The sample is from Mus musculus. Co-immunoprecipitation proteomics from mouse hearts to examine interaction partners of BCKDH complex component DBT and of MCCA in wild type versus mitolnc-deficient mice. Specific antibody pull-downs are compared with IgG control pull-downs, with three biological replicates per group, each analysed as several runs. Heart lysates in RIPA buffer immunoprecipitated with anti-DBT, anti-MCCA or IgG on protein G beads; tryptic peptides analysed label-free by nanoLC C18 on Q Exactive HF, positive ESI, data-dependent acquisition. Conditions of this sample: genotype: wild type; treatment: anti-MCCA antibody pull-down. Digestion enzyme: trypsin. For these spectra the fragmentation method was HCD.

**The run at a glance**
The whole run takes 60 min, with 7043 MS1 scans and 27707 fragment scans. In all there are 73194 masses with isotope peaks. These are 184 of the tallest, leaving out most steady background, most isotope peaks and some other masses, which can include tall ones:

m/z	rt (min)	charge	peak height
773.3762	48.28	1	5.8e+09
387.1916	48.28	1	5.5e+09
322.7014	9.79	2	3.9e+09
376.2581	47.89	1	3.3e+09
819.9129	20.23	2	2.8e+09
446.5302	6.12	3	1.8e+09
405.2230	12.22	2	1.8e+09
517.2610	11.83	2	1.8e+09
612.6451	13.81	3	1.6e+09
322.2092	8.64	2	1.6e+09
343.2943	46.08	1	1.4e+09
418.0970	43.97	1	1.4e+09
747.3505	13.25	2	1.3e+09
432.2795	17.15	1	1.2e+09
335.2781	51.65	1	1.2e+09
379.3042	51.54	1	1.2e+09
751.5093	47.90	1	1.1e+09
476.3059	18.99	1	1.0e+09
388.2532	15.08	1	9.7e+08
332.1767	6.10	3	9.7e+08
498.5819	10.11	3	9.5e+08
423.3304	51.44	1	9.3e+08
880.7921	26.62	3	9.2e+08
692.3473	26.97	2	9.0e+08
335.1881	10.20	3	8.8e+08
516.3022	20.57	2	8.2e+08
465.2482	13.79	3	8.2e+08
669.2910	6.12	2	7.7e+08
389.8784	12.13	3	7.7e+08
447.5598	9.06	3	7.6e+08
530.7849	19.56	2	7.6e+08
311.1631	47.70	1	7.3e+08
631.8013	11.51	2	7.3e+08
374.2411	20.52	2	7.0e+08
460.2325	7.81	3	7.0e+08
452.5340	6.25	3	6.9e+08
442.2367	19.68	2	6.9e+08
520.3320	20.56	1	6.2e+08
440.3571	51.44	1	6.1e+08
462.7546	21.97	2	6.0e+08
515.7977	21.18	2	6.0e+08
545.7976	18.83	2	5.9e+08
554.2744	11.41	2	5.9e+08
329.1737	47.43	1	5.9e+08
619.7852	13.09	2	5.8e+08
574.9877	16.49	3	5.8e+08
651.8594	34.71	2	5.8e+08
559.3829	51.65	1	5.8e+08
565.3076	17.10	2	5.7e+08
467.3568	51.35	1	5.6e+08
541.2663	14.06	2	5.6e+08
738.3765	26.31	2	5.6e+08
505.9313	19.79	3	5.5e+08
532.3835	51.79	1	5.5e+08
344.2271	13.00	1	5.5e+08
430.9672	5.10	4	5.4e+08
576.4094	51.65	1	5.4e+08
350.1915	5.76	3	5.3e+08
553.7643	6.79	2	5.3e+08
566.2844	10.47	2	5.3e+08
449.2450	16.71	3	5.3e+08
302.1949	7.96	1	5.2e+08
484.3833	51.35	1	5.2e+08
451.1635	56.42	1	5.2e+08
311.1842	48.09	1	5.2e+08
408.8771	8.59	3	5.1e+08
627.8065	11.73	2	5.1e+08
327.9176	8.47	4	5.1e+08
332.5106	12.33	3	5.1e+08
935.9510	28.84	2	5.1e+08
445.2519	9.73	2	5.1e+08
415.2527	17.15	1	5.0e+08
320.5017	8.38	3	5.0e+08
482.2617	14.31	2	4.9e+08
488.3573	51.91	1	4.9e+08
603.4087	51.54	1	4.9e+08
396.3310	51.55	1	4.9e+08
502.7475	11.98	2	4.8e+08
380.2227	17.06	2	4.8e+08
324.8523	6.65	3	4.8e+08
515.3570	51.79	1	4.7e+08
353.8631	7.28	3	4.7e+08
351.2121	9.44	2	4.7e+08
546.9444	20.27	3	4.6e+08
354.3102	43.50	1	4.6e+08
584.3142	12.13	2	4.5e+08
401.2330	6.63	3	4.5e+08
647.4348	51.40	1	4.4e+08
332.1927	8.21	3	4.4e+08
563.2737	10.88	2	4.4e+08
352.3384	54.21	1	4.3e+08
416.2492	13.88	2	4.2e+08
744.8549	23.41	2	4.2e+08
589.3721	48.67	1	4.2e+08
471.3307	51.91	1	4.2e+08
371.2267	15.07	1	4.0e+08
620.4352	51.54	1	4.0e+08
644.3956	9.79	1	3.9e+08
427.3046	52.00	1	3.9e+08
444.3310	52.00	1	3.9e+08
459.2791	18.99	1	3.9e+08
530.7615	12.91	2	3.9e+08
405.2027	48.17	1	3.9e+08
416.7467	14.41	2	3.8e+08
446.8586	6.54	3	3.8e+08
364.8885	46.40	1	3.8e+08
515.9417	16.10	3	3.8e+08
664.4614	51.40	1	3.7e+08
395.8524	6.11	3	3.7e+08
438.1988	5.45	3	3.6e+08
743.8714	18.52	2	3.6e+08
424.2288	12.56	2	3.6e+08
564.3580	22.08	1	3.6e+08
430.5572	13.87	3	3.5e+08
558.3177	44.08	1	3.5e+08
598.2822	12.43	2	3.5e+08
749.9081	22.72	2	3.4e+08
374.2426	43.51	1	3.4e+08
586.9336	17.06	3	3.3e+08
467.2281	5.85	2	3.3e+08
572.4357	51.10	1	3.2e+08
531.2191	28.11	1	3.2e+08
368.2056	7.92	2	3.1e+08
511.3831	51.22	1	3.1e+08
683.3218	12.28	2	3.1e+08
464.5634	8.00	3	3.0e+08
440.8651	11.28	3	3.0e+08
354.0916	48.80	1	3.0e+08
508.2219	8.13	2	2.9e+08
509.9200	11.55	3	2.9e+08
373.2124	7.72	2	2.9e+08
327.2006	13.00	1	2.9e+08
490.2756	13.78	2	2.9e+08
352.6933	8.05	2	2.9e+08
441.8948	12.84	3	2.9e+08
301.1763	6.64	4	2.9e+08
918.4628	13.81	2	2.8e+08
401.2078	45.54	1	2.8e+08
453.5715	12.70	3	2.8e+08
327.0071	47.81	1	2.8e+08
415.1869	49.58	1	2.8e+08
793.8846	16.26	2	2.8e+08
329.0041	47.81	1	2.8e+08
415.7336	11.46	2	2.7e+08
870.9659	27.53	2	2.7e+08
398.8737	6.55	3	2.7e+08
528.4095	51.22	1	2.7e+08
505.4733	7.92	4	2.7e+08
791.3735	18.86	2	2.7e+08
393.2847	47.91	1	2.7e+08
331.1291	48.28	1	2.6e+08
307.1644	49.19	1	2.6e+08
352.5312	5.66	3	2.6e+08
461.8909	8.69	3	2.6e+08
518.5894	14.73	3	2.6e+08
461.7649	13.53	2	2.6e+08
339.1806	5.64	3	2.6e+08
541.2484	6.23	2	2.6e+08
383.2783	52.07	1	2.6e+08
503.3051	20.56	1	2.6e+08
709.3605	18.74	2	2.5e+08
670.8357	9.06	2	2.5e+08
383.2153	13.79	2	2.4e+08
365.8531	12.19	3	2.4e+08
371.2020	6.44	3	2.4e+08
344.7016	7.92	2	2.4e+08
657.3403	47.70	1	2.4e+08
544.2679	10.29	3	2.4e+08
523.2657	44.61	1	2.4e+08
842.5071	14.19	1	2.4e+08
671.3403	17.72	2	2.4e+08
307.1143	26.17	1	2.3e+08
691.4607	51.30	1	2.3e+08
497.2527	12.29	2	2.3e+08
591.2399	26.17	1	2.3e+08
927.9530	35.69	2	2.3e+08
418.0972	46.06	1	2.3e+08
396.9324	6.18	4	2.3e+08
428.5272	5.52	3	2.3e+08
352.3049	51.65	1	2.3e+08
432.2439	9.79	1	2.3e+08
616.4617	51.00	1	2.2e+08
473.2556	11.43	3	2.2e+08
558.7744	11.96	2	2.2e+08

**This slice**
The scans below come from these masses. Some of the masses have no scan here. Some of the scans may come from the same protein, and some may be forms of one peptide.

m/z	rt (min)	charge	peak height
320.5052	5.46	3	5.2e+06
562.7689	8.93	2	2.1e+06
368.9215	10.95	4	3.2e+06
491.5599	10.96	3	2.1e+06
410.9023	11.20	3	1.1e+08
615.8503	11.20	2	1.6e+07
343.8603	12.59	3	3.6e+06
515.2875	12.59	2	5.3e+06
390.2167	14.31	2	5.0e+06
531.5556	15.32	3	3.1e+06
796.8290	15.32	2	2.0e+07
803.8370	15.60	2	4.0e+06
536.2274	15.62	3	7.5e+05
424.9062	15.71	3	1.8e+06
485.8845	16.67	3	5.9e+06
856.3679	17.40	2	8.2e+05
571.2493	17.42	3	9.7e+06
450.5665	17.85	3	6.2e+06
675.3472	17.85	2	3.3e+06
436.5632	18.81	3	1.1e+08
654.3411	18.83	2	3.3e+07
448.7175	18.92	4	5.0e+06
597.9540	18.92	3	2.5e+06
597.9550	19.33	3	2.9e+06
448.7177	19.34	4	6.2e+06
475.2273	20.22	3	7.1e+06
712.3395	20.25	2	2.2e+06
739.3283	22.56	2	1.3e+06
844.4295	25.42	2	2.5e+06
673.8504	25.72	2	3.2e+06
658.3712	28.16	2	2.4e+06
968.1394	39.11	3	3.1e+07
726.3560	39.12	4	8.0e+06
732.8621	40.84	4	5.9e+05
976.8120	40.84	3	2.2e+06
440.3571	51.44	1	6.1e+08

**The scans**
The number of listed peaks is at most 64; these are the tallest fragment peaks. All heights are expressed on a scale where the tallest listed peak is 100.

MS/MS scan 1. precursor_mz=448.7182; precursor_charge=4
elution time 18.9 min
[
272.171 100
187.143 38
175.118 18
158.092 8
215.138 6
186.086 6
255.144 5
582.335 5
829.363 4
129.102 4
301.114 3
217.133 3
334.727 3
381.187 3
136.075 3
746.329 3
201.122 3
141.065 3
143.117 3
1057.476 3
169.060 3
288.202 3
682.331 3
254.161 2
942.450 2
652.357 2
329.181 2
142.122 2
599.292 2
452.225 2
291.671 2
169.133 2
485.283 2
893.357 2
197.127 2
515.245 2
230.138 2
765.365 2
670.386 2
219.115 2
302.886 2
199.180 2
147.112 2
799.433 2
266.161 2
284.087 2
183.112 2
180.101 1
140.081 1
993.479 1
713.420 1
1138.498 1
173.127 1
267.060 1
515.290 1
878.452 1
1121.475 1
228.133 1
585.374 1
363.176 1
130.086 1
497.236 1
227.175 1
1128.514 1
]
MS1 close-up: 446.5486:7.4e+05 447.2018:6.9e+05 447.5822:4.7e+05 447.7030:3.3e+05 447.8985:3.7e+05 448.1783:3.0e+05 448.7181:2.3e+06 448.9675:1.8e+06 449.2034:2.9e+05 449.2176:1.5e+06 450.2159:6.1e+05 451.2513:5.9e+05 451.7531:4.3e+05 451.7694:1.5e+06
Candidate peptides:
- TLNADLM(ox)M(ox)FAHKDPR: firm
Peak annotations: {"158.092": "y1-NH3", "175.118": "y1", "186.086": "NA internal", "187.143": "a2", "197.127": "b2-H2O", "215.138": "b2", "228.133": "LN internal", "254.161": "y2-H2O", "255.144": "y2-NH3", "266.161": "HK internal", "272.171": "y2", "301.114": "NAD internal", "329.181": "b3", "381.187": "HKD internal", "452.225": "AHKD internal", "497.236": "b5-H2O", "515.245": "b5", "515.290": "y4", "652.357": "y5"}

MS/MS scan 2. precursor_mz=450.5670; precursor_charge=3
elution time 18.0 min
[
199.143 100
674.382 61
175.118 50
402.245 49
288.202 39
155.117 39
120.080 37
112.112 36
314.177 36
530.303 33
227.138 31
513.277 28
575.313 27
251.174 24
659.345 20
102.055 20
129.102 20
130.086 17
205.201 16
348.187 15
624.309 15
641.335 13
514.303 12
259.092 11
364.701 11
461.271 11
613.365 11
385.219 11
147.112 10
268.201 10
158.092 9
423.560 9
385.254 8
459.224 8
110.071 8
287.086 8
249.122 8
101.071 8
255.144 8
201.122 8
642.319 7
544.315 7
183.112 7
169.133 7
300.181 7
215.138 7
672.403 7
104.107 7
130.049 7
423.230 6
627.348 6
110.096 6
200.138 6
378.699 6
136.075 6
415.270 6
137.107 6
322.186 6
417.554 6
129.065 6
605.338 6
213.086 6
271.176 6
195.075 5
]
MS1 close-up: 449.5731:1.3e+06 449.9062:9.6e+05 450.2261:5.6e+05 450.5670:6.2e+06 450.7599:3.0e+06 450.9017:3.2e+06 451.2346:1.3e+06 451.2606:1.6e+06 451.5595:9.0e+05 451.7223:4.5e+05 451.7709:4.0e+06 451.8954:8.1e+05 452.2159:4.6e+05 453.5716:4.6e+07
Candidate peptides:
- (+26)-IKFEM(ox)EQNLR: good
Peak annotations: {"101.071": "imm Q", "102.055": "imm E", "112.112": "a1", "120.080": "imm F", "158.092": "y1-NH3", "175.118": "y1", "251.174": "b2-NH3", "268.201": "b2", "271.176": "y2-NH3", "288.202": "y2", "385.219": "y3-NH3", "402.245": "y3", "415.270": "b3", "513.277": "y4-NH3", "530.303": "y4", "544.315": "b4", "627.348": "b5-CH4SO", "641.335": "y5-H2O", "642.319": "y5-NH3", "659.345": "y5"}

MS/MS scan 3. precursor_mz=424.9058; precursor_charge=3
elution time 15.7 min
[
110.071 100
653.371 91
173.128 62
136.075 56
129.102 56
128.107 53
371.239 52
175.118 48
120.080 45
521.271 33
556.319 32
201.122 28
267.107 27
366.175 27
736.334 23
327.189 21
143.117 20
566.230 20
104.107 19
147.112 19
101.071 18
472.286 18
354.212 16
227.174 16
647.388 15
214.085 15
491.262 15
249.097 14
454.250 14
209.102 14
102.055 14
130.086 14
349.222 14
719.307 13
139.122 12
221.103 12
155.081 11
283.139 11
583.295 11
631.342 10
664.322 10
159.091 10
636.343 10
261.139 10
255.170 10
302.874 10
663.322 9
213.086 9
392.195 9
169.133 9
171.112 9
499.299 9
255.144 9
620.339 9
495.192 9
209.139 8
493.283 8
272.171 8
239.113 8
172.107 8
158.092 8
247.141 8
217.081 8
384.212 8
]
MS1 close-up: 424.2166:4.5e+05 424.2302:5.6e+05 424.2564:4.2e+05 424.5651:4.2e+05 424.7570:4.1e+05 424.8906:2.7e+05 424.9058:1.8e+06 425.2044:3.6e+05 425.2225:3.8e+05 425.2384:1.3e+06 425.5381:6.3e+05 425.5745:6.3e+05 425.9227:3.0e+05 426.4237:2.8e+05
Candidate peptides:
- (ac)-LVEHVPGQPVR: fair
Peak annotations: {"101.071": "imm Q", "102.055": "imm E", "110.071": "imm H", "128.107": "a1", "155.081": "PG internal", "158.092": "y1-NH3", "175.118": "y1", "227.174": "a2", "239.113": "EH-CO internal", "249.097": "EH-H2O internal", "255.170": "b2", "261.139": "b4++", "267.107": "EH internal", "283.139": "PGQ internal", "327.189": "y6++", "354.212": "y3-NH3", "366.175": "VEH internal", "371.239": "y3", "384.212": "b3", "491.262": "b9-H2O++", "499.299": "y4", "521.271": "b4", "556.319": "y5", "620.339": "b5", "636.343": "y6-NH3", "653.371": "y6"}

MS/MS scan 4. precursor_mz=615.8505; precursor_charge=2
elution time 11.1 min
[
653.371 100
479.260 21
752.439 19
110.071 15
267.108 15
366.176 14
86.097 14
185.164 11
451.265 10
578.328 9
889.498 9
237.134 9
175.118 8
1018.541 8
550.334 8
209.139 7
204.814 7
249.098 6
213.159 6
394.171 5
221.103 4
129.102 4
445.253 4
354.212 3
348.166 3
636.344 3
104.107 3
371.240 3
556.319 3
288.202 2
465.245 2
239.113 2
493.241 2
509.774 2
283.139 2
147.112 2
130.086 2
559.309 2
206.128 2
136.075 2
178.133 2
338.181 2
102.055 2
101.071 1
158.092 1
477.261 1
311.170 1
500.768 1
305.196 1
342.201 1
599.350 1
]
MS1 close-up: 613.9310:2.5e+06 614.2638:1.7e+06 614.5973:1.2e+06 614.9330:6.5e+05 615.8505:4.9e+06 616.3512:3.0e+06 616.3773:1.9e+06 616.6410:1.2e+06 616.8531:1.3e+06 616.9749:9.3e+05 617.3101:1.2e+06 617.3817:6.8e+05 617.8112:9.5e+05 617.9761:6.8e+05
Candidate peptides:
- LVEHVPGQPVR: firm
Peak annotations: {"86.097": "imm L/I", "101.071": "imm Q", "102.055": "imm E", "110.071": "imm H", "158.092": "y1-NH3", "175.118": "y1", "185.164": "a2", "209.139": "HV-CO internal", "213.159": "b2", "237.134": "HV internal", "239.113": "EH-CO internal", "249.098": "EH-H2O internal", "267.108": "EH internal", "283.139": "PGQ internal", "342.201": "b3", "348.166": "VEH-H2O internal", "354.212": "y3-NH3", "366.176": "VEH internal", "371.240": "y3", "445.253": "y8++", "451.265": "a4", "465.245": "VEHV internal", "479.260": "b4", "500.768": "y9-H2O++", "509.774": "y9++", "550.334": "a5", "556.319": "y5", "559.309": "y10++", "578.328": "b5", "636.344": "y6-NH3", "653.371": "y6", "752.439": "y7", "889.498": "y8", "1018.541": "y9"}

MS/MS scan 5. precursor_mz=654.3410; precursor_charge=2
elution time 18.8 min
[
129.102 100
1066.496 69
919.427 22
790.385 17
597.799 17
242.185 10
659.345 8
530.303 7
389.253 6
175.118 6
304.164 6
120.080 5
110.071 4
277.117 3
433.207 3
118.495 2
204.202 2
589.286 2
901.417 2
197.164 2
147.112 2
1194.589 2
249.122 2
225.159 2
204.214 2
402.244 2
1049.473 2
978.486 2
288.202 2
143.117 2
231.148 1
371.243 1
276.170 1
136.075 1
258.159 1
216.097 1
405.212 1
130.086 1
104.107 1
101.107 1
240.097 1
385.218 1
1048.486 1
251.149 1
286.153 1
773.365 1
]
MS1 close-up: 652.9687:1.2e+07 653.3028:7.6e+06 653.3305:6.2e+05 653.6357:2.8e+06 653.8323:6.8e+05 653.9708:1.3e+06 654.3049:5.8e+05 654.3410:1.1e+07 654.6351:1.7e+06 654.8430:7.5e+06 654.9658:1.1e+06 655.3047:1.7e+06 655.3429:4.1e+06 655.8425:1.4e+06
Compared with scan 2, the neutral mass is about 42.01 Da lighter. The peaks in common include that scan's y1, y2, y3, y4 and y5.
Candidate peptides:
- IKFEMEQNLR: firm
Peak annotations: {"101.107": "imm K", "120.080": "imm F", "175.118": "y1", "225.159": "b2-NH3", "242.185": "b2", "249.122": "FE-CO internal", "276.170": "KF internal", "277.117": "FE internal", "288.202": "y2", "371.243": "b3-H2O", "385.218": "y3-NH3", "389.253": "b3", "402.244": "y3", "405.212": "KFE internal", "530.303": "y4", "589.286": "y9-NH3++", "597.799": "y9++", "659.345": "y5", "773.365": "y6-NH3", "790.385": "y6", "901.417": "y7-H2O", "919.427": "y7", "1048.486": "y8-H2O", "1049.473": "y8-NH3", "1066.496": "y8", "1194.589": "y9"}

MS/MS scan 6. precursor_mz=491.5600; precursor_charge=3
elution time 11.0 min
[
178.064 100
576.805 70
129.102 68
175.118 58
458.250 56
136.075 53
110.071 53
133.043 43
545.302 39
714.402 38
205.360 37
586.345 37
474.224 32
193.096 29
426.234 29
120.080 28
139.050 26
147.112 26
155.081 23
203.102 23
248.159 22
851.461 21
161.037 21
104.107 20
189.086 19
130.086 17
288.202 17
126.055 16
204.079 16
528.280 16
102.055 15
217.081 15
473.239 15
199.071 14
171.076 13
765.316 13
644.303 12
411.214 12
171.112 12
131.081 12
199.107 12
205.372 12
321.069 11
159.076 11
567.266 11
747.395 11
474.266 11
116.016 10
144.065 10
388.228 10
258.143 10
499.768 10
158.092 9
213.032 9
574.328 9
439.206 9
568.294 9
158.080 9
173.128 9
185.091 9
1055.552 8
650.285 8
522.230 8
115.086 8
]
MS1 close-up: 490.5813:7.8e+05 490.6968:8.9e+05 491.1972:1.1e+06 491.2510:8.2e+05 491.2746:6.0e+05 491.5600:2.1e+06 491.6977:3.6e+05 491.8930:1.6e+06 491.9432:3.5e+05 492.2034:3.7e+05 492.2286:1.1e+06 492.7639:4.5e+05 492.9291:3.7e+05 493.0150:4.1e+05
Candidate peptides:
- C(cam)C(cam)PGFHQKPWR: firm
Peak annotations: {"110.071": "imm H", "120.080": "imm F", "133.043": "a1", "158.092": "y1-NH3", "175.118": "y1", "321.069": "b2", "426.234": "y6++", "439.206": "PGFH internal", "458.250": "y3", "499.768": "y7++", "528.280": "y8++", "567.266": "PGFHQ internal", "568.294": "y9-NH3++", "576.805": "y9++", "586.345": "y4", "714.402": "y5", "851.461": "y6", "1055.552": "y8"}

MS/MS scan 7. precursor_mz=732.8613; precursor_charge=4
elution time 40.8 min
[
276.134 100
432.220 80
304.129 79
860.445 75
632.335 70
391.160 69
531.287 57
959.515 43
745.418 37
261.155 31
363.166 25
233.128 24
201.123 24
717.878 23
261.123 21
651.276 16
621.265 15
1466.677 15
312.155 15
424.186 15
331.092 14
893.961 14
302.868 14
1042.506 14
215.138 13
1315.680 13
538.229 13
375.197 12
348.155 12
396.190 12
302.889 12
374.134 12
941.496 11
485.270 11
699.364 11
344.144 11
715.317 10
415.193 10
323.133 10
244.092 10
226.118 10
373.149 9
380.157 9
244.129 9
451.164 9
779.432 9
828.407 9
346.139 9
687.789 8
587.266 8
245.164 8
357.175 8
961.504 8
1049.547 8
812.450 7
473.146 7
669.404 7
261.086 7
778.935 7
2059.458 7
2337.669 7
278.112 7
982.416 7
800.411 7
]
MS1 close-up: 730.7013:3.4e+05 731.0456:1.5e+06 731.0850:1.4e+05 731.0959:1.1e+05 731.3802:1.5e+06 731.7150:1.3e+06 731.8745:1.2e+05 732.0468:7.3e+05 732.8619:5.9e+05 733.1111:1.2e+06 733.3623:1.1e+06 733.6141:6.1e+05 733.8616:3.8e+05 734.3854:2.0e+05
Candidate peptides:
- (+26)-NYSPYYNTIDDLKDQIVDLTVGNNK: good
Peak annotations: {"201.123": "TV internal", "215.138": "TI internal", "233.128": "PY-CO internal", "244.092": "DQ internal", "244.129": "y2-NH3", "261.123": "PY internal", "261.155": "y2", "276.134": "a2", "278.112": "YN internal", "304.129": "b2", "344.144": "IDD internal", "348.155": "YSP internal", "357.175": "DQI internal", "363.166": "a3", "373.149": "b3-H2O", "374.134": "b3-NH3", "375.197": "y3", "391.160": "b3", "415.193": "y4-NH3", "424.186": "PYY internal", "432.220": "y4", "485.270": "LKDQ internal", "531.287": "y5", "538.229": "PYYN internal", "632.335": "y6", "651.276": "b5", "745.418": "y7", "778.935": "y14++", "779.432": "y14++ M+1", "860.445": "y8", "893.961": "y16++", "941.496": "y9-H2O", "959.515": "y9", "1315.680": "y12"}

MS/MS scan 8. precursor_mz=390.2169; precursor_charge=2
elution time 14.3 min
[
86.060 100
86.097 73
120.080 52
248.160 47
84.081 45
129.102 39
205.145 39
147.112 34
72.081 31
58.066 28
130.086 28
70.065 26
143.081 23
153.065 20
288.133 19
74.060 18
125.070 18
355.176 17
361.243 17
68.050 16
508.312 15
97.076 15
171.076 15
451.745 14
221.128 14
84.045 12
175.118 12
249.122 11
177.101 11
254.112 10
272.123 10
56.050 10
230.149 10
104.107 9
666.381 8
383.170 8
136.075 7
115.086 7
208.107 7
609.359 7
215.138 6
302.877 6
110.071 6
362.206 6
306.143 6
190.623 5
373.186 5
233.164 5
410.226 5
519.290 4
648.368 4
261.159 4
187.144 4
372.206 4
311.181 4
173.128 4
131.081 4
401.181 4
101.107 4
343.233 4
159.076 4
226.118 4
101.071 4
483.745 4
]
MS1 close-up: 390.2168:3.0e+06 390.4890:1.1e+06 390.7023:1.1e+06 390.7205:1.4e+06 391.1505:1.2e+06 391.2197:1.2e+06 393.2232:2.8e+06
Candidate peptides:
- (ac)-AGTFLTK: good
Peak annotations: {"74.060": "imm T", "84.081": "imm K-NH3", "86.060": "a1", "86.097": "imm L/I", "101.107": "imm K", "120.080": "imm F", "129.102": "y1-H2O", "130.086": "y1-NH3", "131.081": "GT-CO internal", "143.081": "a2", "147.112": "y1", "153.065": "b2-H2O", "159.076": "GT internal", "171.076": "b2", "187.144": "LT-CO internal", "215.138": "LT internal", "221.128": "TF-CO internal", "230.149": "y2-H2O", "233.164": "FL-CO internal", "248.160": "y2", "249.122": "TF internal", "254.112": "b3-H2O", "261.159": "FL internal", "272.123": "b3", "288.133": "GTF-H2O internal", "306.143": "GTF internal", "343.233": "y3-H2O", "361.243": "y3", "362.206": "TFL internal", "401.181": "b4-H2O", "508.312": "y4", "609.359": "y5", "648.368": "y6-H2O", "666.381": "y6"}

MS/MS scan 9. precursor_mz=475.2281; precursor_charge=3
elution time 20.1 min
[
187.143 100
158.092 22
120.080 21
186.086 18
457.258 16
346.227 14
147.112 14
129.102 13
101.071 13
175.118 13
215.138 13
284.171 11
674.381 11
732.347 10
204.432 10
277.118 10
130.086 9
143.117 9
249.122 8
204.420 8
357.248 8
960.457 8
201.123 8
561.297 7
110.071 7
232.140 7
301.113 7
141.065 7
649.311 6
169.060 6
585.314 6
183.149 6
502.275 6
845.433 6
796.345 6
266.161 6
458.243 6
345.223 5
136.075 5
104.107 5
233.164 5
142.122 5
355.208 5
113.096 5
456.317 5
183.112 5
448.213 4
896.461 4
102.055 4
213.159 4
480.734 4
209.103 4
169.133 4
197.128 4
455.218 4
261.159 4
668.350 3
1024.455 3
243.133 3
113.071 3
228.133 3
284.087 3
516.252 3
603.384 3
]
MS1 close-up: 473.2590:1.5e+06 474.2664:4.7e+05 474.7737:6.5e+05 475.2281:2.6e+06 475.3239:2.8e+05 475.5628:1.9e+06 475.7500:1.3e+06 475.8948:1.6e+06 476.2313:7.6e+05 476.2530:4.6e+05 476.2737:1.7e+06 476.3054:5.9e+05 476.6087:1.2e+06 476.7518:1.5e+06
Against scan 1, the neutral mass is about 368.18 Da lighter. Shared peaks include scan 1's b2. Moved by the same mass: scan 1's y4 to 147.112 (y1 here), y5 to 284.171 (y2 here).
Candidate peptides:
- TLNADLM(ox)M(ox)FAHK: firm
Peak annotations: {"110.071": "imm H", "120.080": "imm F", "129.102": "y1-H2O", "130.086": "y1-NH3", "147.112": "y1", "187.143": "a2", "197.128": "b2-H2O", "215.138": "b2", "266.161": "y2-H2O", "284.171": "y2", "301.113": "NAD internal", "355.208": "y3", "455.218": "y7++", "502.275": "y4", "585.314": "y5-CH4SO", "649.311": "y5", "732.347": "y6-CH4SO", "796.345": "y6", "845.433": "y7-CH4SO", "960.457": "y8-CH4SO", "1024.455": "y8"}

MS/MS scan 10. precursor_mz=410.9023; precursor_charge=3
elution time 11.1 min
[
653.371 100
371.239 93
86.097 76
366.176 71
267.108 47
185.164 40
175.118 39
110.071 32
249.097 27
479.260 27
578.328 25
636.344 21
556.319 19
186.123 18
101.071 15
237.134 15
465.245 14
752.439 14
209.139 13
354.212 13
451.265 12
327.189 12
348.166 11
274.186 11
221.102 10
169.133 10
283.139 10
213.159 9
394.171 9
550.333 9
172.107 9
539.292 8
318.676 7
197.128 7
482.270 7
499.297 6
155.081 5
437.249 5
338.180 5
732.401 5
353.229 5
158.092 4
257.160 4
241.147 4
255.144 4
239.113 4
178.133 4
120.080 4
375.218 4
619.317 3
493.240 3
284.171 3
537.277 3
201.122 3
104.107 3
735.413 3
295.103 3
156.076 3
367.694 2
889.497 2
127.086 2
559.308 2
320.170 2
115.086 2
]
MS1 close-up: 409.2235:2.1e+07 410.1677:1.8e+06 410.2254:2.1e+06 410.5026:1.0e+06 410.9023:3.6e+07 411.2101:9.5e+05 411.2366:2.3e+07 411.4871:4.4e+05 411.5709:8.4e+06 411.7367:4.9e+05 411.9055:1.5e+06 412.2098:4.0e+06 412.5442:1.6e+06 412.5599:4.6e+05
Same neutral mass as scan 4, in a different charge state and at about the same time. The peaks in common include scan 4's b5, y1, y3, y5, y6, y7, y8 and y10++.
Candidate peptides:
- LVEHVPGQPVR: firm
Peak annotations: {"86.097": "imm L/I", "101.071": "imm Q", "110.071": "imm H", "127.086": "PG-CO internal", "155.081": "PG internal", "158.092": "y1-NH3", "169.133": "VP-CO internal", "175.118": "y1", "185.164": "a2", "186.123": "y3++", "197.128": "VP internal", "209.139": "HV-CO internal", "213.159": "b2", "237.134": "HV internal", "239.113": "EH-CO internal", "249.097": "EH-H2O internal", "257.160": "y2-NH3", "267.108": "EH internal", "274.186": "y2", "283.139": "PGQ internal", "318.676": "y6-NH3++", "327.189": "y6++", "348.166": "VEH-H2O internal", "353.229": "y3-H2O", "354.212": "y3-NH3", "366.176": "VEH internal", "371.239": "y3", "451.265": "a4", "465.245": "VEHV internal", "479.260": "b4", "482.270": "y4-NH3", "499.297": "y4", "539.292": "y5-NH3", "550.333": "a5", "556.319": "y5", "559.308": "y10++", "578.328": "b5", "636.344": "y6-NH3", "653.371": "y6", "732.401": "b7", "735.413": "y7-NH3", "752.439": "y7", "889.497": "y8"}

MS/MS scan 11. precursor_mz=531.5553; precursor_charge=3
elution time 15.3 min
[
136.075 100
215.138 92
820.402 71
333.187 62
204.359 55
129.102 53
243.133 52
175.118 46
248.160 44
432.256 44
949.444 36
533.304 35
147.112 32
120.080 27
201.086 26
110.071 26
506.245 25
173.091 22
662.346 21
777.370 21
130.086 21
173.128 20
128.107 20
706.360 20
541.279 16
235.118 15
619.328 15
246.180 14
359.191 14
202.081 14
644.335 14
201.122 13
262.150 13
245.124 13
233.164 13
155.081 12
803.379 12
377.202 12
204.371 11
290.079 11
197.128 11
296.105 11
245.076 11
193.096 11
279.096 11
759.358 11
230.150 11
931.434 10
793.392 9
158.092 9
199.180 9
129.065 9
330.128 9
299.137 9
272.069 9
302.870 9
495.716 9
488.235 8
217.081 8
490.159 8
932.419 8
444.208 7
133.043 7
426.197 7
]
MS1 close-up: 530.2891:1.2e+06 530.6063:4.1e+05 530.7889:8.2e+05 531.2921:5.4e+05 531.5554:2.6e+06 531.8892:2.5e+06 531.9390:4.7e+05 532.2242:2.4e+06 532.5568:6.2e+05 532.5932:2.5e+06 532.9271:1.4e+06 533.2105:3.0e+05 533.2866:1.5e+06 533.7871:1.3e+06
Candidate peptides:
- AEEC(cam)YYDETVASR: firm
Peak annotations: {"133.043": "imm C(cam)", "136.075": "imm Y", "158.092": "y1-NH3", "173.091": "a2", "175.118": "y1", "201.086": "b2", "245.124": "y2-NH3", "262.150": "y2", "330.128": "b3", "333.187": "y3", "359.191": "TVAS internal", "432.256": "y4", "490.159": "b4", "533.304": "y5", "644.335": "y6-H2O", "662.346": "y6", "759.358": "y7-H2O", "777.370": "y7"}

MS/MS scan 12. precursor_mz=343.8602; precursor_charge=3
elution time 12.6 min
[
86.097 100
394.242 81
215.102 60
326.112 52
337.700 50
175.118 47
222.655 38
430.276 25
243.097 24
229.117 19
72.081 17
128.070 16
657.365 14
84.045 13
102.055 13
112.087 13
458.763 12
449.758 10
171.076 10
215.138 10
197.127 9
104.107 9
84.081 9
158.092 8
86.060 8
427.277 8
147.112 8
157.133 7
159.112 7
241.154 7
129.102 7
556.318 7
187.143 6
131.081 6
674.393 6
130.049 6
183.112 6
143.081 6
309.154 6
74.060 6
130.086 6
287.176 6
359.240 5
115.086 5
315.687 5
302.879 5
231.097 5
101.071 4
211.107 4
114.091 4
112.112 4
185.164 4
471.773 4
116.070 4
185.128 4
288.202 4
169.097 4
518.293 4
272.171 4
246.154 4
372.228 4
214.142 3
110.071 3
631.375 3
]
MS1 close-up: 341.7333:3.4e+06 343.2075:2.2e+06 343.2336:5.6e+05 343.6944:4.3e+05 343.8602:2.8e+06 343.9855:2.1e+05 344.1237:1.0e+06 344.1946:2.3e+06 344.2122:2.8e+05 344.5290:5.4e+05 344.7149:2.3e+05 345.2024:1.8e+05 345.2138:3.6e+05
Candidate peptides:
- EDLVERIR: good
Peak annotations: {"72.081": "imm V", "84.045": "imm E-H2O", "86.097": "imm L/I", "102.055": "a1", "112.087": "imm R-NH3", "158.092": "y1-NH3", "175.118": "y1", "214.142": "y3-NH3++", "222.655": "y3++", "287.176": "y4++", "288.202": "y2", "427.277": "y3-NH3", "556.318": "y4-NH3"}

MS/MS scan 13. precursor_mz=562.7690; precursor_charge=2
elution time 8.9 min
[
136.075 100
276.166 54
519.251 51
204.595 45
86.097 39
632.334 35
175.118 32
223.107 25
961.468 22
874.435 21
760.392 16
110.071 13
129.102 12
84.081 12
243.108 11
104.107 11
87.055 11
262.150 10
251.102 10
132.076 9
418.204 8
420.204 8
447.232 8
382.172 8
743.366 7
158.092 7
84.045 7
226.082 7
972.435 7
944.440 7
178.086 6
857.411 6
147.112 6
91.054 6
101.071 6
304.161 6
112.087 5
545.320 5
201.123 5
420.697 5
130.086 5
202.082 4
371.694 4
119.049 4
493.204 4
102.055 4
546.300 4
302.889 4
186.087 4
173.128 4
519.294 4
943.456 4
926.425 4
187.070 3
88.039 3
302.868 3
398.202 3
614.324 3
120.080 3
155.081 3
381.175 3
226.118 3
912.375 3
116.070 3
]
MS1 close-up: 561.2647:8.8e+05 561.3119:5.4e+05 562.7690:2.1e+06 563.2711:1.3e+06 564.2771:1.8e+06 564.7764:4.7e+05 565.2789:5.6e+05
Candidate peptides:
- YSNQITNER: firm
Peak annotations: {"84.045": "imm E-H2O", "86.097": "imm L/I", "87.055": "imm N", "101.071": "imm Q", "102.055": "imm E", "112.087": "imm R-NH3", "136.075": "imm Y", "158.092": "y1-NH3", "175.118": "y1", "202.082": "SN internal", "223.107": "a2", "243.108": "NQ internal", "251.102": "b2", "304.161": "y2", "371.694": "y6-H2O++", "418.204": "y3", "493.204": "b4", "519.251": "y4", "614.324": "y5-H2O", "632.334": "y5", "743.366": "y6-NH3", "760.392": "y6", "857.411": "y7-NH3", "874.435": "y7", "943.456": "y8-H2O", "944.440": "y8-NH3", "961.468": "y8"}

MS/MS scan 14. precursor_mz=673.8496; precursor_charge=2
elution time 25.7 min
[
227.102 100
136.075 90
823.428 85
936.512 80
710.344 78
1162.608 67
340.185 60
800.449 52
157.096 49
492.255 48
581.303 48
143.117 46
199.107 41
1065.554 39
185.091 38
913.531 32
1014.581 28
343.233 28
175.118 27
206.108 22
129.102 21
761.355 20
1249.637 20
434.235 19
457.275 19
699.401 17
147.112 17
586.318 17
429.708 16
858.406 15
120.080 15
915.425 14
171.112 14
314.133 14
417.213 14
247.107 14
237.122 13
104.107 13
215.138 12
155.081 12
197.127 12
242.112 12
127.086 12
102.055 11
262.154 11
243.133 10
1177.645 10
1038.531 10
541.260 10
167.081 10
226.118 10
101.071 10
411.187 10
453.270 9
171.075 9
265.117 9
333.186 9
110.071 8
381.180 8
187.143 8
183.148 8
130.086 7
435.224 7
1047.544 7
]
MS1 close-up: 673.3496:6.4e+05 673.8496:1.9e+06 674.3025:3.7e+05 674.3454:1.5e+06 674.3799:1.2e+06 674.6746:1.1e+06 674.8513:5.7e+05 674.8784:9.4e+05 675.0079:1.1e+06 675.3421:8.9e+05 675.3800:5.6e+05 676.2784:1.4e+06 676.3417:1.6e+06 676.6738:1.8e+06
Candidate peptides:
- PSPELLEFTSAR: firm
Peak annotations: {"102.055": "imm E", "120.080": "imm F", "157.096": "a2", "167.081": "b2-H2O", "175.118": "y1", "185.091": "b2", "314.133": "SPE internal", "333.186": "y3", "340.185": "PEL internal", "411.187": "b4", "434.235": "y4", "453.270": "PELL internal", "581.303": "y5", "710.344": "y6", "823.428": "y7", "936.512": "y8", "1047.544": "y9-H2O", "1065.554": "y9", "1162.608": "y10", "1249.637": "y11"}

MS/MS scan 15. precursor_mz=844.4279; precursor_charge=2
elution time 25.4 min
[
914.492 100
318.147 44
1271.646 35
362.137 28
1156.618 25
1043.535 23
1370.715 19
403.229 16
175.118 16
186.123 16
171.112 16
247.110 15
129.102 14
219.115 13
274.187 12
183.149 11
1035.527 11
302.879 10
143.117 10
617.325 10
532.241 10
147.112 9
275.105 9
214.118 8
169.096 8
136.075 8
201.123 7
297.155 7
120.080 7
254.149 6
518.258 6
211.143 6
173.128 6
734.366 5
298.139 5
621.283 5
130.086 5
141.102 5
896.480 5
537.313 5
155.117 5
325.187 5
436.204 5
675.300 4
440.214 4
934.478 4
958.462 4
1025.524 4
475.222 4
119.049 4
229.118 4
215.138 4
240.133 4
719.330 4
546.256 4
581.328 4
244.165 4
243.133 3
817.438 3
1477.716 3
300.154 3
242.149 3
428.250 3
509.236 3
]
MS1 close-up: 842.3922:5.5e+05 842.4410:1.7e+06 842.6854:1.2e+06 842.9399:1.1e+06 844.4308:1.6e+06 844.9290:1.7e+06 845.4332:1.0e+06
Candidate peptides:
- AVM(ox)VDLEPTVVDEVR: firm
Peak annotations: {"143.117": "a2", "171.112": "b2", "173.128": "TV-CO internal", "175.118": "y1", "201.123": "TV internal", "215.138": "LE-CO internal", "219.115": "VM(ox)-CO internal", "229.118": "DL internal", "243.133": "LE internal", "247.110": "VM(ox) internal", "254.149": "b3-CH4SO", "274.187": "y2", "318.147": "b3", "362.137": "M(ox)VD internal", "403.229": "y3", "475.222": "M(ox)VDL internal", "518.258": "y4", "532.241": "b5", "581.328": "b6-CH4SO", "617.325": "y5", "817.438": "y7", "896.480": "y8-H2O", "914.492": "y8", "1025.524": "y9-H2O", "1043.535": "y9", "1156.618": "y10", "1271.646": "y11", "1370.715": "y12"}

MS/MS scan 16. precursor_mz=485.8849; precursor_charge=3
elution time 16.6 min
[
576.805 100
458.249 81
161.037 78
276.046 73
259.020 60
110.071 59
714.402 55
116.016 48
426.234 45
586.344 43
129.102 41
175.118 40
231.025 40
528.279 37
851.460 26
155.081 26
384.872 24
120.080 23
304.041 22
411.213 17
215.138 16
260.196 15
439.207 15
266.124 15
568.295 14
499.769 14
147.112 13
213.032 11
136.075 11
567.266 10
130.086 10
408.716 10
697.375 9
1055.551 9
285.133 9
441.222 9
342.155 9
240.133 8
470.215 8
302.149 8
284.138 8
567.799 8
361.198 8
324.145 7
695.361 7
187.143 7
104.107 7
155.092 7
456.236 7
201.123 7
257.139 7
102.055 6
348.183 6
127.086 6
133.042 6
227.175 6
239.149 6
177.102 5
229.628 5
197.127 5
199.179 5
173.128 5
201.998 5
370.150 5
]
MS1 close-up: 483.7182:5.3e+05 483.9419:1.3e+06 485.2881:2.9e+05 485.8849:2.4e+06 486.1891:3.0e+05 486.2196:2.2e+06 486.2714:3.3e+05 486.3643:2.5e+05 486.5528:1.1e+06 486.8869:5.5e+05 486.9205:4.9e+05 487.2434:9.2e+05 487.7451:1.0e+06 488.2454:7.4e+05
Candidate peptides: no peptide assigned

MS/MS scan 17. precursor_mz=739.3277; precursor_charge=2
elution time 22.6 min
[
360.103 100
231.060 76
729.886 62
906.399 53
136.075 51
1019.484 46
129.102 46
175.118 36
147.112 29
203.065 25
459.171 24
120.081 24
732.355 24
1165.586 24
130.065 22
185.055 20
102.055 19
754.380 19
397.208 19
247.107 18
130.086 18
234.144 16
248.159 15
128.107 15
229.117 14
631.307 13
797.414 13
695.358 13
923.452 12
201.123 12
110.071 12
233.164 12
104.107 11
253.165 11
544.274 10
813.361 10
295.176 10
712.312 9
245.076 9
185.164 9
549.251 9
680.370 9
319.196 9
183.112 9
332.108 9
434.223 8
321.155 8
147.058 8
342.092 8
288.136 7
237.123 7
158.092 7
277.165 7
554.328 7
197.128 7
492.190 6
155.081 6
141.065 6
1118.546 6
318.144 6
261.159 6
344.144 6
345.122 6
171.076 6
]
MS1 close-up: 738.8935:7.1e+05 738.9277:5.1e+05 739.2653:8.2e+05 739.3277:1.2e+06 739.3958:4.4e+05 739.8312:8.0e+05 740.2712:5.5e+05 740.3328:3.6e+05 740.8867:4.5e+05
Candidate peptides:
- DDEVIC(pam)TSFYSK: good
Peak annotations: {"102.055": "imm E", "120.081": "imm F", "129.102": "y1-H2O", "130.086": "y1-NH3", "136.075": "imm Y", "147.112": "y1", "201.123": "EV-CO internal", "203.065": "a2", "229.117": "EV internal", "231.060": "b2", "234.144": "y2", "245.076": "DE internal", "288.136": "IC(pam) internal", "332.108": "a3", "342.092": "b3-H2O", "344.144": "DEV internal", "360.103": "b3", "397.208": "y3", "459.171": "b4", "544.274": "y4", "631.307": "y5", "732.355": "y6", "906.399": "y7", "1019.484": "y8", "1118.546": "y9"}

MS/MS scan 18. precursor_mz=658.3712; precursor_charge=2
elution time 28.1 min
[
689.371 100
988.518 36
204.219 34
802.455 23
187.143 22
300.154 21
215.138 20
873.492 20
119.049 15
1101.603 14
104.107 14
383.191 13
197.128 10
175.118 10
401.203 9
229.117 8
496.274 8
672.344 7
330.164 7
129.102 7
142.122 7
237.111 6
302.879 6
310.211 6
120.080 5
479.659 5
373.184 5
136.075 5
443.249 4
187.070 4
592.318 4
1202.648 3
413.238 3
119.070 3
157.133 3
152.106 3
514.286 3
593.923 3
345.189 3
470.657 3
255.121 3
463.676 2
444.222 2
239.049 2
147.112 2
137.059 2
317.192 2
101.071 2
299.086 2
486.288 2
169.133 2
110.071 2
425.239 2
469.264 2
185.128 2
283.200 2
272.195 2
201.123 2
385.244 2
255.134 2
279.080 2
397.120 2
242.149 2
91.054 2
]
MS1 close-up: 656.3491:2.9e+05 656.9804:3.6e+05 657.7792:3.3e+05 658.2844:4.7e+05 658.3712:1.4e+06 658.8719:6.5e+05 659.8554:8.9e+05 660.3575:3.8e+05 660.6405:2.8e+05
Candidate peptides:
- LTIDALPFQAAR: firm
Peak annotations: {"101.071": "imm Q", "120.080": "imm F", "157.133": "AL-CO internal", "175.118": "y1", "185.128": "AL internal", "187.070": "DA internal", "187.143": "a2", "197.128": "b2-H2O", "201.123": "ID-CO internal", "215.138": "b2", "229.117": "ID internal", "300.154": "IDA internal", "310.211": "b3-H2O", "317.192": "y3", "330.164": "TID internal", "345.189": "y6++", "373.184": "PFQ internal", "401.203": "TIDA internal", "413.238": "IDAL internal", "425.239": "b4-H2O", "443.249": "b4", "444.222": "PFQA internal", "486.288": "a5", "496.274": "b5-H2O", "514.286": "b5", "592.318": "y5", "672.344": "y6-NH3", "689.371": "y6", "802.455": "y7", "873.492": "y8", "988.518": "y9", "1101.603": "y10", "1202.648": "y11"}

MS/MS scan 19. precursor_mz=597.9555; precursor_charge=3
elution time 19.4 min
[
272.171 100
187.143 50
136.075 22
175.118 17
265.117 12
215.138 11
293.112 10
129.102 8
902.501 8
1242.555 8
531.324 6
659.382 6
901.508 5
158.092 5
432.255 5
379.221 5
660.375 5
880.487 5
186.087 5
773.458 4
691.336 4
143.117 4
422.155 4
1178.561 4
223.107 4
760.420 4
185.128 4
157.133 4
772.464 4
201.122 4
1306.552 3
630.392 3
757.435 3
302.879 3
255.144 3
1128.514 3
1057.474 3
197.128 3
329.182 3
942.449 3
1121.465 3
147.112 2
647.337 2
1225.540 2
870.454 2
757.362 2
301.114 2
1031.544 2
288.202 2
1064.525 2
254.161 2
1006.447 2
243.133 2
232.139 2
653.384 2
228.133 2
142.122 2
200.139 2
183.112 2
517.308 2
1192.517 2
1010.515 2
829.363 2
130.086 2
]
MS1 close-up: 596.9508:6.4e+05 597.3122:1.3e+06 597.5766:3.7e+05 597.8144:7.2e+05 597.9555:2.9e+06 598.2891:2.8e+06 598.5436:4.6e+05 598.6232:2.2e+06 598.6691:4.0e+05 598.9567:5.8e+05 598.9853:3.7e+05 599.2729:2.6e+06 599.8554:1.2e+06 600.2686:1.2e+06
The same neutral mass as scan 1, in a different charge state and at about the same time. The peaks in common include that scan's b2, b3, y1 and y2.
Candidate peptides:
- TLNADLM(ox)M(ox)FAHKDPR: good
Peak annotations: {"158.092": "y1-NH3", "175.118": "y1", "186.087": "NA internal", "187.143": "a2", "197.128": "b2-H2O", "200.139": "LN-CO internal", "215.138": "b2", "228.133": "LN internal", "254.161": "y2-H2O", "255.144": "y2-NH3", "272.171": "y2", "301.114": "NAD internal", "329.182": "b3", "870.454": "y7"}

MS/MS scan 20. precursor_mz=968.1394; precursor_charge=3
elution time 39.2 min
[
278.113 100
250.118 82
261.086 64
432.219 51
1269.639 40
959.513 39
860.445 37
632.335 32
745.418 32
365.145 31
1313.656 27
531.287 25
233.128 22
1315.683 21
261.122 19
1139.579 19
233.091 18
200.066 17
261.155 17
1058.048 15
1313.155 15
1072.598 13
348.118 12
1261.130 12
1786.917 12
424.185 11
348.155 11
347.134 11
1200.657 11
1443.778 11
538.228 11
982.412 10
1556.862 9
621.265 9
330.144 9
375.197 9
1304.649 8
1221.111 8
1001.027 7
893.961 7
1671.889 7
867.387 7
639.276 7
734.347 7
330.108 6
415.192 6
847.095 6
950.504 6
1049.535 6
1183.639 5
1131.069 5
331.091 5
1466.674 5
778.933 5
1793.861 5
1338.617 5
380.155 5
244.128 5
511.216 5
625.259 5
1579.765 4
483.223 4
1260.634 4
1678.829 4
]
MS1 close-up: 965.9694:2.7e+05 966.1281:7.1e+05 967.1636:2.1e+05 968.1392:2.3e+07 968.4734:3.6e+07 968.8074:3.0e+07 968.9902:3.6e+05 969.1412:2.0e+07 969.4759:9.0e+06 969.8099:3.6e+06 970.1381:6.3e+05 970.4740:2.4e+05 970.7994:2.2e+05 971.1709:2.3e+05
Compared with scan 7, the neutral mass is about 26.02 Da lighter. Shared peaks include scan 7's y5, y6, y7, y8, y9, y12, y14++ and y16++. Moved by the same mass: scan 7's b2 to 278.113, b3 to 365.145, b5 to 625.259.
Candidate peptides:
- NYSPYYNTIDDLKDQIVDLTVGNNK: firm
Peak annotations: {"233.128": "PY-CO internal", "244.128": "y2-NH3", "250.118": "a2", "261.086": "b2-NH3", "261.122": "PY internal", "261.155": "y2", "278.113": "b2", "330.144": "YSP-H2O internal", "347.134": "b3-H2O", "348.118": "b3-NH3", "348.155": "YSP internal", "365.145": "b3", "375.197": "y3", "415.192": "y4-NH3", "424.185": "PYY internal", "432.219": "y4", "511.216": "YSPY internal", "531.287": "y5", "538.228": "PYYN internal", "625.259": "b5", "632.335": "y6", "639.276": "PYYNT internal", "745.418": "y7", "778.933": "y14++", "860.445": "y8", "893.961": "y16++", "950.504": "y17++", "959.513": "y9", "1001.027": "y18++", "1049.535": "y19-NH3++", "1058.048": "y19++", "1072.598": "y10", "1131.069": "y20-NH3++", "1139.579": "y20++", "1183.639": "y11-NH3", "1200.657": "y11", "1221.111": "y21++", "1260.634": "y22-H2O++", "1261.130": "y22-NH3++", "1269.639": "y22++", "1304.649": "y23-NH3++", "1313.155": "y23++", "1313.656": "y23++ M+1", "1315.683": "y12", "1443.778": "y13", "1556.862": "y14", "1671.889": "y15", "1786.917": "y16"}

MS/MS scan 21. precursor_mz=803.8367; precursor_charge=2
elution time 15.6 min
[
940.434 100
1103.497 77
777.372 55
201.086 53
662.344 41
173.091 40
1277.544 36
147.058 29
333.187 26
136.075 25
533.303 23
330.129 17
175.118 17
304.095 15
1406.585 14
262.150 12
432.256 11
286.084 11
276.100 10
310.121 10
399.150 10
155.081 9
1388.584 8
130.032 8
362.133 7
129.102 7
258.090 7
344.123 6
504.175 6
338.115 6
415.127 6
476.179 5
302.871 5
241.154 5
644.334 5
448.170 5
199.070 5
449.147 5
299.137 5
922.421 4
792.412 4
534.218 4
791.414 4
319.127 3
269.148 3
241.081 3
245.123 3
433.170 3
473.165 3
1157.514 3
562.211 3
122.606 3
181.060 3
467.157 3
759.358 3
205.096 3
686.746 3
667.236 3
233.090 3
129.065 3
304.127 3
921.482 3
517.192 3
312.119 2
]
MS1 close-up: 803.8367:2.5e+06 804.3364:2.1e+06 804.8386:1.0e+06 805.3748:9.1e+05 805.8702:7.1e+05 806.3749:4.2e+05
Relative to scan 11, this peptide measures about 14.01 Da heavier. Recurring here: that scan's b3, y1, y2, y3, y4, y5, y6 and y7. Moved by the same mass: that scan's b4 to 504.175.
Candidate peptides:
- AEEC(pam)YYDETVASR: good
Peak annotations: {"136.075": "imm Y", "173.091": "a2", "175.118": "y1", "201.086": "b2", "245.123": "y2-NH3", "262.150": "y2", "276.100": "EC(pam)-CO internal", "286.084": "EC(pam)-H2O internal", "304.095": "EC(pam) internal", "310.121": "C(pam)Y-CO internal", "312.119": "b3-H2O", "330.129": "b3", "333.187": "y3", "338.115": "C(pam)Y internal", "432.256": "y4", "449.147": "EC(pam)Y-H2O internal", "467.157": "EC(pam)Y internal", "476.179": "a4", "504.175": "b4", "533.303": "y5", "644.334": "y6-H2O", "662.344": "y6", "667.236": "b5", "759.358": "y7-H2O", "777.372": "y7", "922.421": "y8-H2O", "940.434": "y8", "1103.497": "y9", "1277.544": "y10", "1388.584": "y11-H2O", "1406.585": "y11"}

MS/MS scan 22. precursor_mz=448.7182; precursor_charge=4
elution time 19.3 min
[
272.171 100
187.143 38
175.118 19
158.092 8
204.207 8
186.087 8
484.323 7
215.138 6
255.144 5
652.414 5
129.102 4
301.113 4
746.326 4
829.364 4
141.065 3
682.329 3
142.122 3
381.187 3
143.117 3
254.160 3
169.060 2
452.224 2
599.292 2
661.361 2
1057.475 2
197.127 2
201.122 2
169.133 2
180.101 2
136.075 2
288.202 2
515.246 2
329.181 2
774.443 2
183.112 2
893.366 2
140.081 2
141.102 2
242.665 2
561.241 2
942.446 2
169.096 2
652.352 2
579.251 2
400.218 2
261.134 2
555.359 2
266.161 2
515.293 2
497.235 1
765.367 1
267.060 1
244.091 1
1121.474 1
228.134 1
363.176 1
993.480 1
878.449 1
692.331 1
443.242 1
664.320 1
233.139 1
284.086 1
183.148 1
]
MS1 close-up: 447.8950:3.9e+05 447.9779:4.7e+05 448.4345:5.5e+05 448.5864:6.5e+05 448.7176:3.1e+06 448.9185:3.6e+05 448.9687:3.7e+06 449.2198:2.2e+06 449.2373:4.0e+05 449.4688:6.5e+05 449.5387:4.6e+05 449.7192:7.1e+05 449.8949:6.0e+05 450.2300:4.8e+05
The same precursor as scan 1 and at about the same time. The peaks in common include that scan's b2, b3, b5, y1, y2, y4 and y5.
Candidate peptides:
- TLNADLM(ox)M(ox)FAHKDPR: firm
Peak annotations: {"158.092": "y1-NH3", "175.118": "y1", "186.087": "NA internal", "187.143": "a2", "197.127": "b2-H2O", "215.138": "b2", "228.134": "LN internal", "254.160": "y2-H2O", "255.144": "y2-NH3", "266.161": "HK internal", "272.171": "y2", "301.113": "NAD internal", "329.181": "b3", "381.187": "HKD internal", "400.218": "b4", "452.224": "AHKD internal", "497.235": "b5-H2O", "515.246": "b5", "515.293": "y4", "652.352": "y5"}

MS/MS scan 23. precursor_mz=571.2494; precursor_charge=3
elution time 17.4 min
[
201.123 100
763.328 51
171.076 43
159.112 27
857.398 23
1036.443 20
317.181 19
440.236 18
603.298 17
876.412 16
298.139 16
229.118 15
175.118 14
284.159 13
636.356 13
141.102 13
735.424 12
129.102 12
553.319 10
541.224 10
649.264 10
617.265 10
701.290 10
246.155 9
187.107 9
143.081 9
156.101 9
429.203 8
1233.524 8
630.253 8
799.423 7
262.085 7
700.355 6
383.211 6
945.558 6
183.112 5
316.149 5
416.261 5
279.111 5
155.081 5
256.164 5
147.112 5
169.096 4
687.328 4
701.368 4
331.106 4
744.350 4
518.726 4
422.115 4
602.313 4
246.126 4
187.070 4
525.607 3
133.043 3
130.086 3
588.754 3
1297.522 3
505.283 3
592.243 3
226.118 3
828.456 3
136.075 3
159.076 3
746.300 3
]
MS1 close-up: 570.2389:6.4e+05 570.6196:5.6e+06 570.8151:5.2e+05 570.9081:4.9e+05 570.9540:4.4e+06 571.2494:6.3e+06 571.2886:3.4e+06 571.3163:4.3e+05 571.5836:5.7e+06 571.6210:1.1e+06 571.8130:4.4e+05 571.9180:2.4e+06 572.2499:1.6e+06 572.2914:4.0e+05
Candidate peptides:
- DISVGGM(ox)C(cam)IC(cam)YGHAR: firm
Peak annotations: {"133.043": "imm C(cam)", "136.075": "imm Y", "159.112": "SV-CO internal", "175.118": "y1", "187.107": "SV internal", "201.123": "a2", "229.118": "b2", "246.155": "y2", "262.085": "GGM(ox) internal", "298.139": "b3-H2O", "316.149": "b3", "383.211": "y3", "422.115": "GGM(ox)C(cam) internal", "440.236": "y4", "518.726": "y8++", "592.243": "y9++", "603.298": "y5", "617.265": "y11-CH4SO++", "649.264": "y11++", "746.300": "y6-NH3", "763.328": "y6", "876.412": "y7", "1036.443": "y8", "1233.524": "y11-CH4SO", "1297.522": "y11"}
Looks chimeric with: APGVM(ox)DNPLVM(ox)HQLR/3 at m/z 570.62, with b2 169.096, b3 226.118, y3 416.261, y4 553.319, y5 700.355, b7 701.290, y6 799.423

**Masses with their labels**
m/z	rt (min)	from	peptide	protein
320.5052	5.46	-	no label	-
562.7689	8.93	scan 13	YSNQITNER	Nrap
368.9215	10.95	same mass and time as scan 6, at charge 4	C(cam)C(cam)PGFHQKPWR	Lama2
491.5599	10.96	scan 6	C(cam)C(cam)PGFHQKPWR	Lama2
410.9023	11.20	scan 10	LVEHVPGQPVR	Lama2
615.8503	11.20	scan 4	LVEHVPGQPVR	Lama2
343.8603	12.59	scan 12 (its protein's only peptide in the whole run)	EDLVERIR	Prdm11 (rests on one peptide)
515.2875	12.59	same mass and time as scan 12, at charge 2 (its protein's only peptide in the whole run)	EDLVERIR	Prdm11 (rests on one peptide)
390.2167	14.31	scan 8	(ac)-AGTFLTK	Lama2
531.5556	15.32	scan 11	AEEC(cam)YYDETVASR	Lama2
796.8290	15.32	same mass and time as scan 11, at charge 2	AEEC(cam)YYDETVASR	Lama2
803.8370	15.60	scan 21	AEEC(pam)YYDETVASR	Lama2
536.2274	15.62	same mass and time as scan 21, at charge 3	AEEC(pam)YYDETVASR	Lama2
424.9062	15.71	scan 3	(ac)-LVEHVPGQPVR (uncertain)	Lama2, if the peptide is right
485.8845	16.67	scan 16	no label	-
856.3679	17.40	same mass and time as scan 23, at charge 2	DISVGGM(ox)C(cam)IC(cam)YGHAR	Lama2
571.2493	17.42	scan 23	DISVGGM(ox)C(cam)IC(cam)YGHAR	Lama2
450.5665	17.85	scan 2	(+26)-IKFEM(ox)EQNLR	KRT9 of Homo sapiens (or a close relative), a contaminant
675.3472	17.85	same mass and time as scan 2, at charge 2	(+26)-IKFEM(ox)EQNLR	KRT9 of Homo sapiens (or a close relative), a contaminant
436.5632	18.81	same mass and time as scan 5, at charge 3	IKFEMEQNLR	KRT9 of Homo sapiens (or a close relative), a contaminant
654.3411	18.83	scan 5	IKFEMEQNLR	KRT9 of Homo sapiens (or a close relative), a contaminant
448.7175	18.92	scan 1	TLNADLM(ox)M(ox)FAHKDPR	Lama2
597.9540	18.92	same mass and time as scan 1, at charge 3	TLNADLM(ox)M(ox)FAHKDPR	Lama2
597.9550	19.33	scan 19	TLNADLM(ox)M(ox)FAHKDPR	Lama2
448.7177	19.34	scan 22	TLNADLM(ox)M(ox)FAHKDPR	Lama2
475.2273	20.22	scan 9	TLNADLM(ox)M(ox)FAHK	Lama2
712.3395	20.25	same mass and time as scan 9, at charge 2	TLNADLM(ox)M(ox)FAHK	Lama2
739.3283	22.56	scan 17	DDEVIC(pam)TSFYSK	Lama2
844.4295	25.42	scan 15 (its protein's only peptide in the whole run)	AVM(ox)VDLEPTVVDEVR	Tuba8 (rests on one peptide)
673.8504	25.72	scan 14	PSPELLEFTSAR	Lama2
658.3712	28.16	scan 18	LTIDALPFQAAR	Nrap
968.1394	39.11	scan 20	NYSPYYNTIDDLKDQIVDLTVGNNK	KRT9 of Homo sapiens (or a close relative), a contaminant
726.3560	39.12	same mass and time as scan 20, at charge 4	NYSPYYNTIDDLKDQIVDLTVGNNK	KRT9 of Homo sapiens (or a close relative), a contaminant
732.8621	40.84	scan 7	(+26)-NYSPYYNTIDDLKDQIVDLTVGNNK	KRT9 of Homo sapiens (or a close relative), a contaminant
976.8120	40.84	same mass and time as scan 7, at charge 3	(+26)-NYSPYYNTIDDLKDQIVDLTVGNNK	KRT9 of Homo sapiens (or a close relative), a contaminant
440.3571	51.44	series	probably a PEG-type polymer or detergent, in a series 44.026 Da apart in neutral mass	-

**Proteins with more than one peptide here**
- Scans 1, 4, 6, 8, 9, 10, 11, 14, 17, 19, 21, 22 and 23: 9 peptides of Laminin subunit alpha-2 (Lama2, Q60675). These scans cover residues 65-75, 190-201, 224-235, 246-260, 276-290, 317-334 and 346-358 of its 3118 residues. Scan 3 may belong here too.
- Scans 2, 5, 7 and 20: 2 peptides of Keratin, type I cytoskeletal 9 (KRT9, P35527, Homo sapiens), a common contaminant. These scans cover residues 200-224 and 241-250 of its 623 residues.
- Scans 13 and 18: 2 peptides of Nebulin-related-anchoring protein (Nrap, Q80XB4). These scans cover residues 1224-1232 and 1283-1294 of its 1728 residues.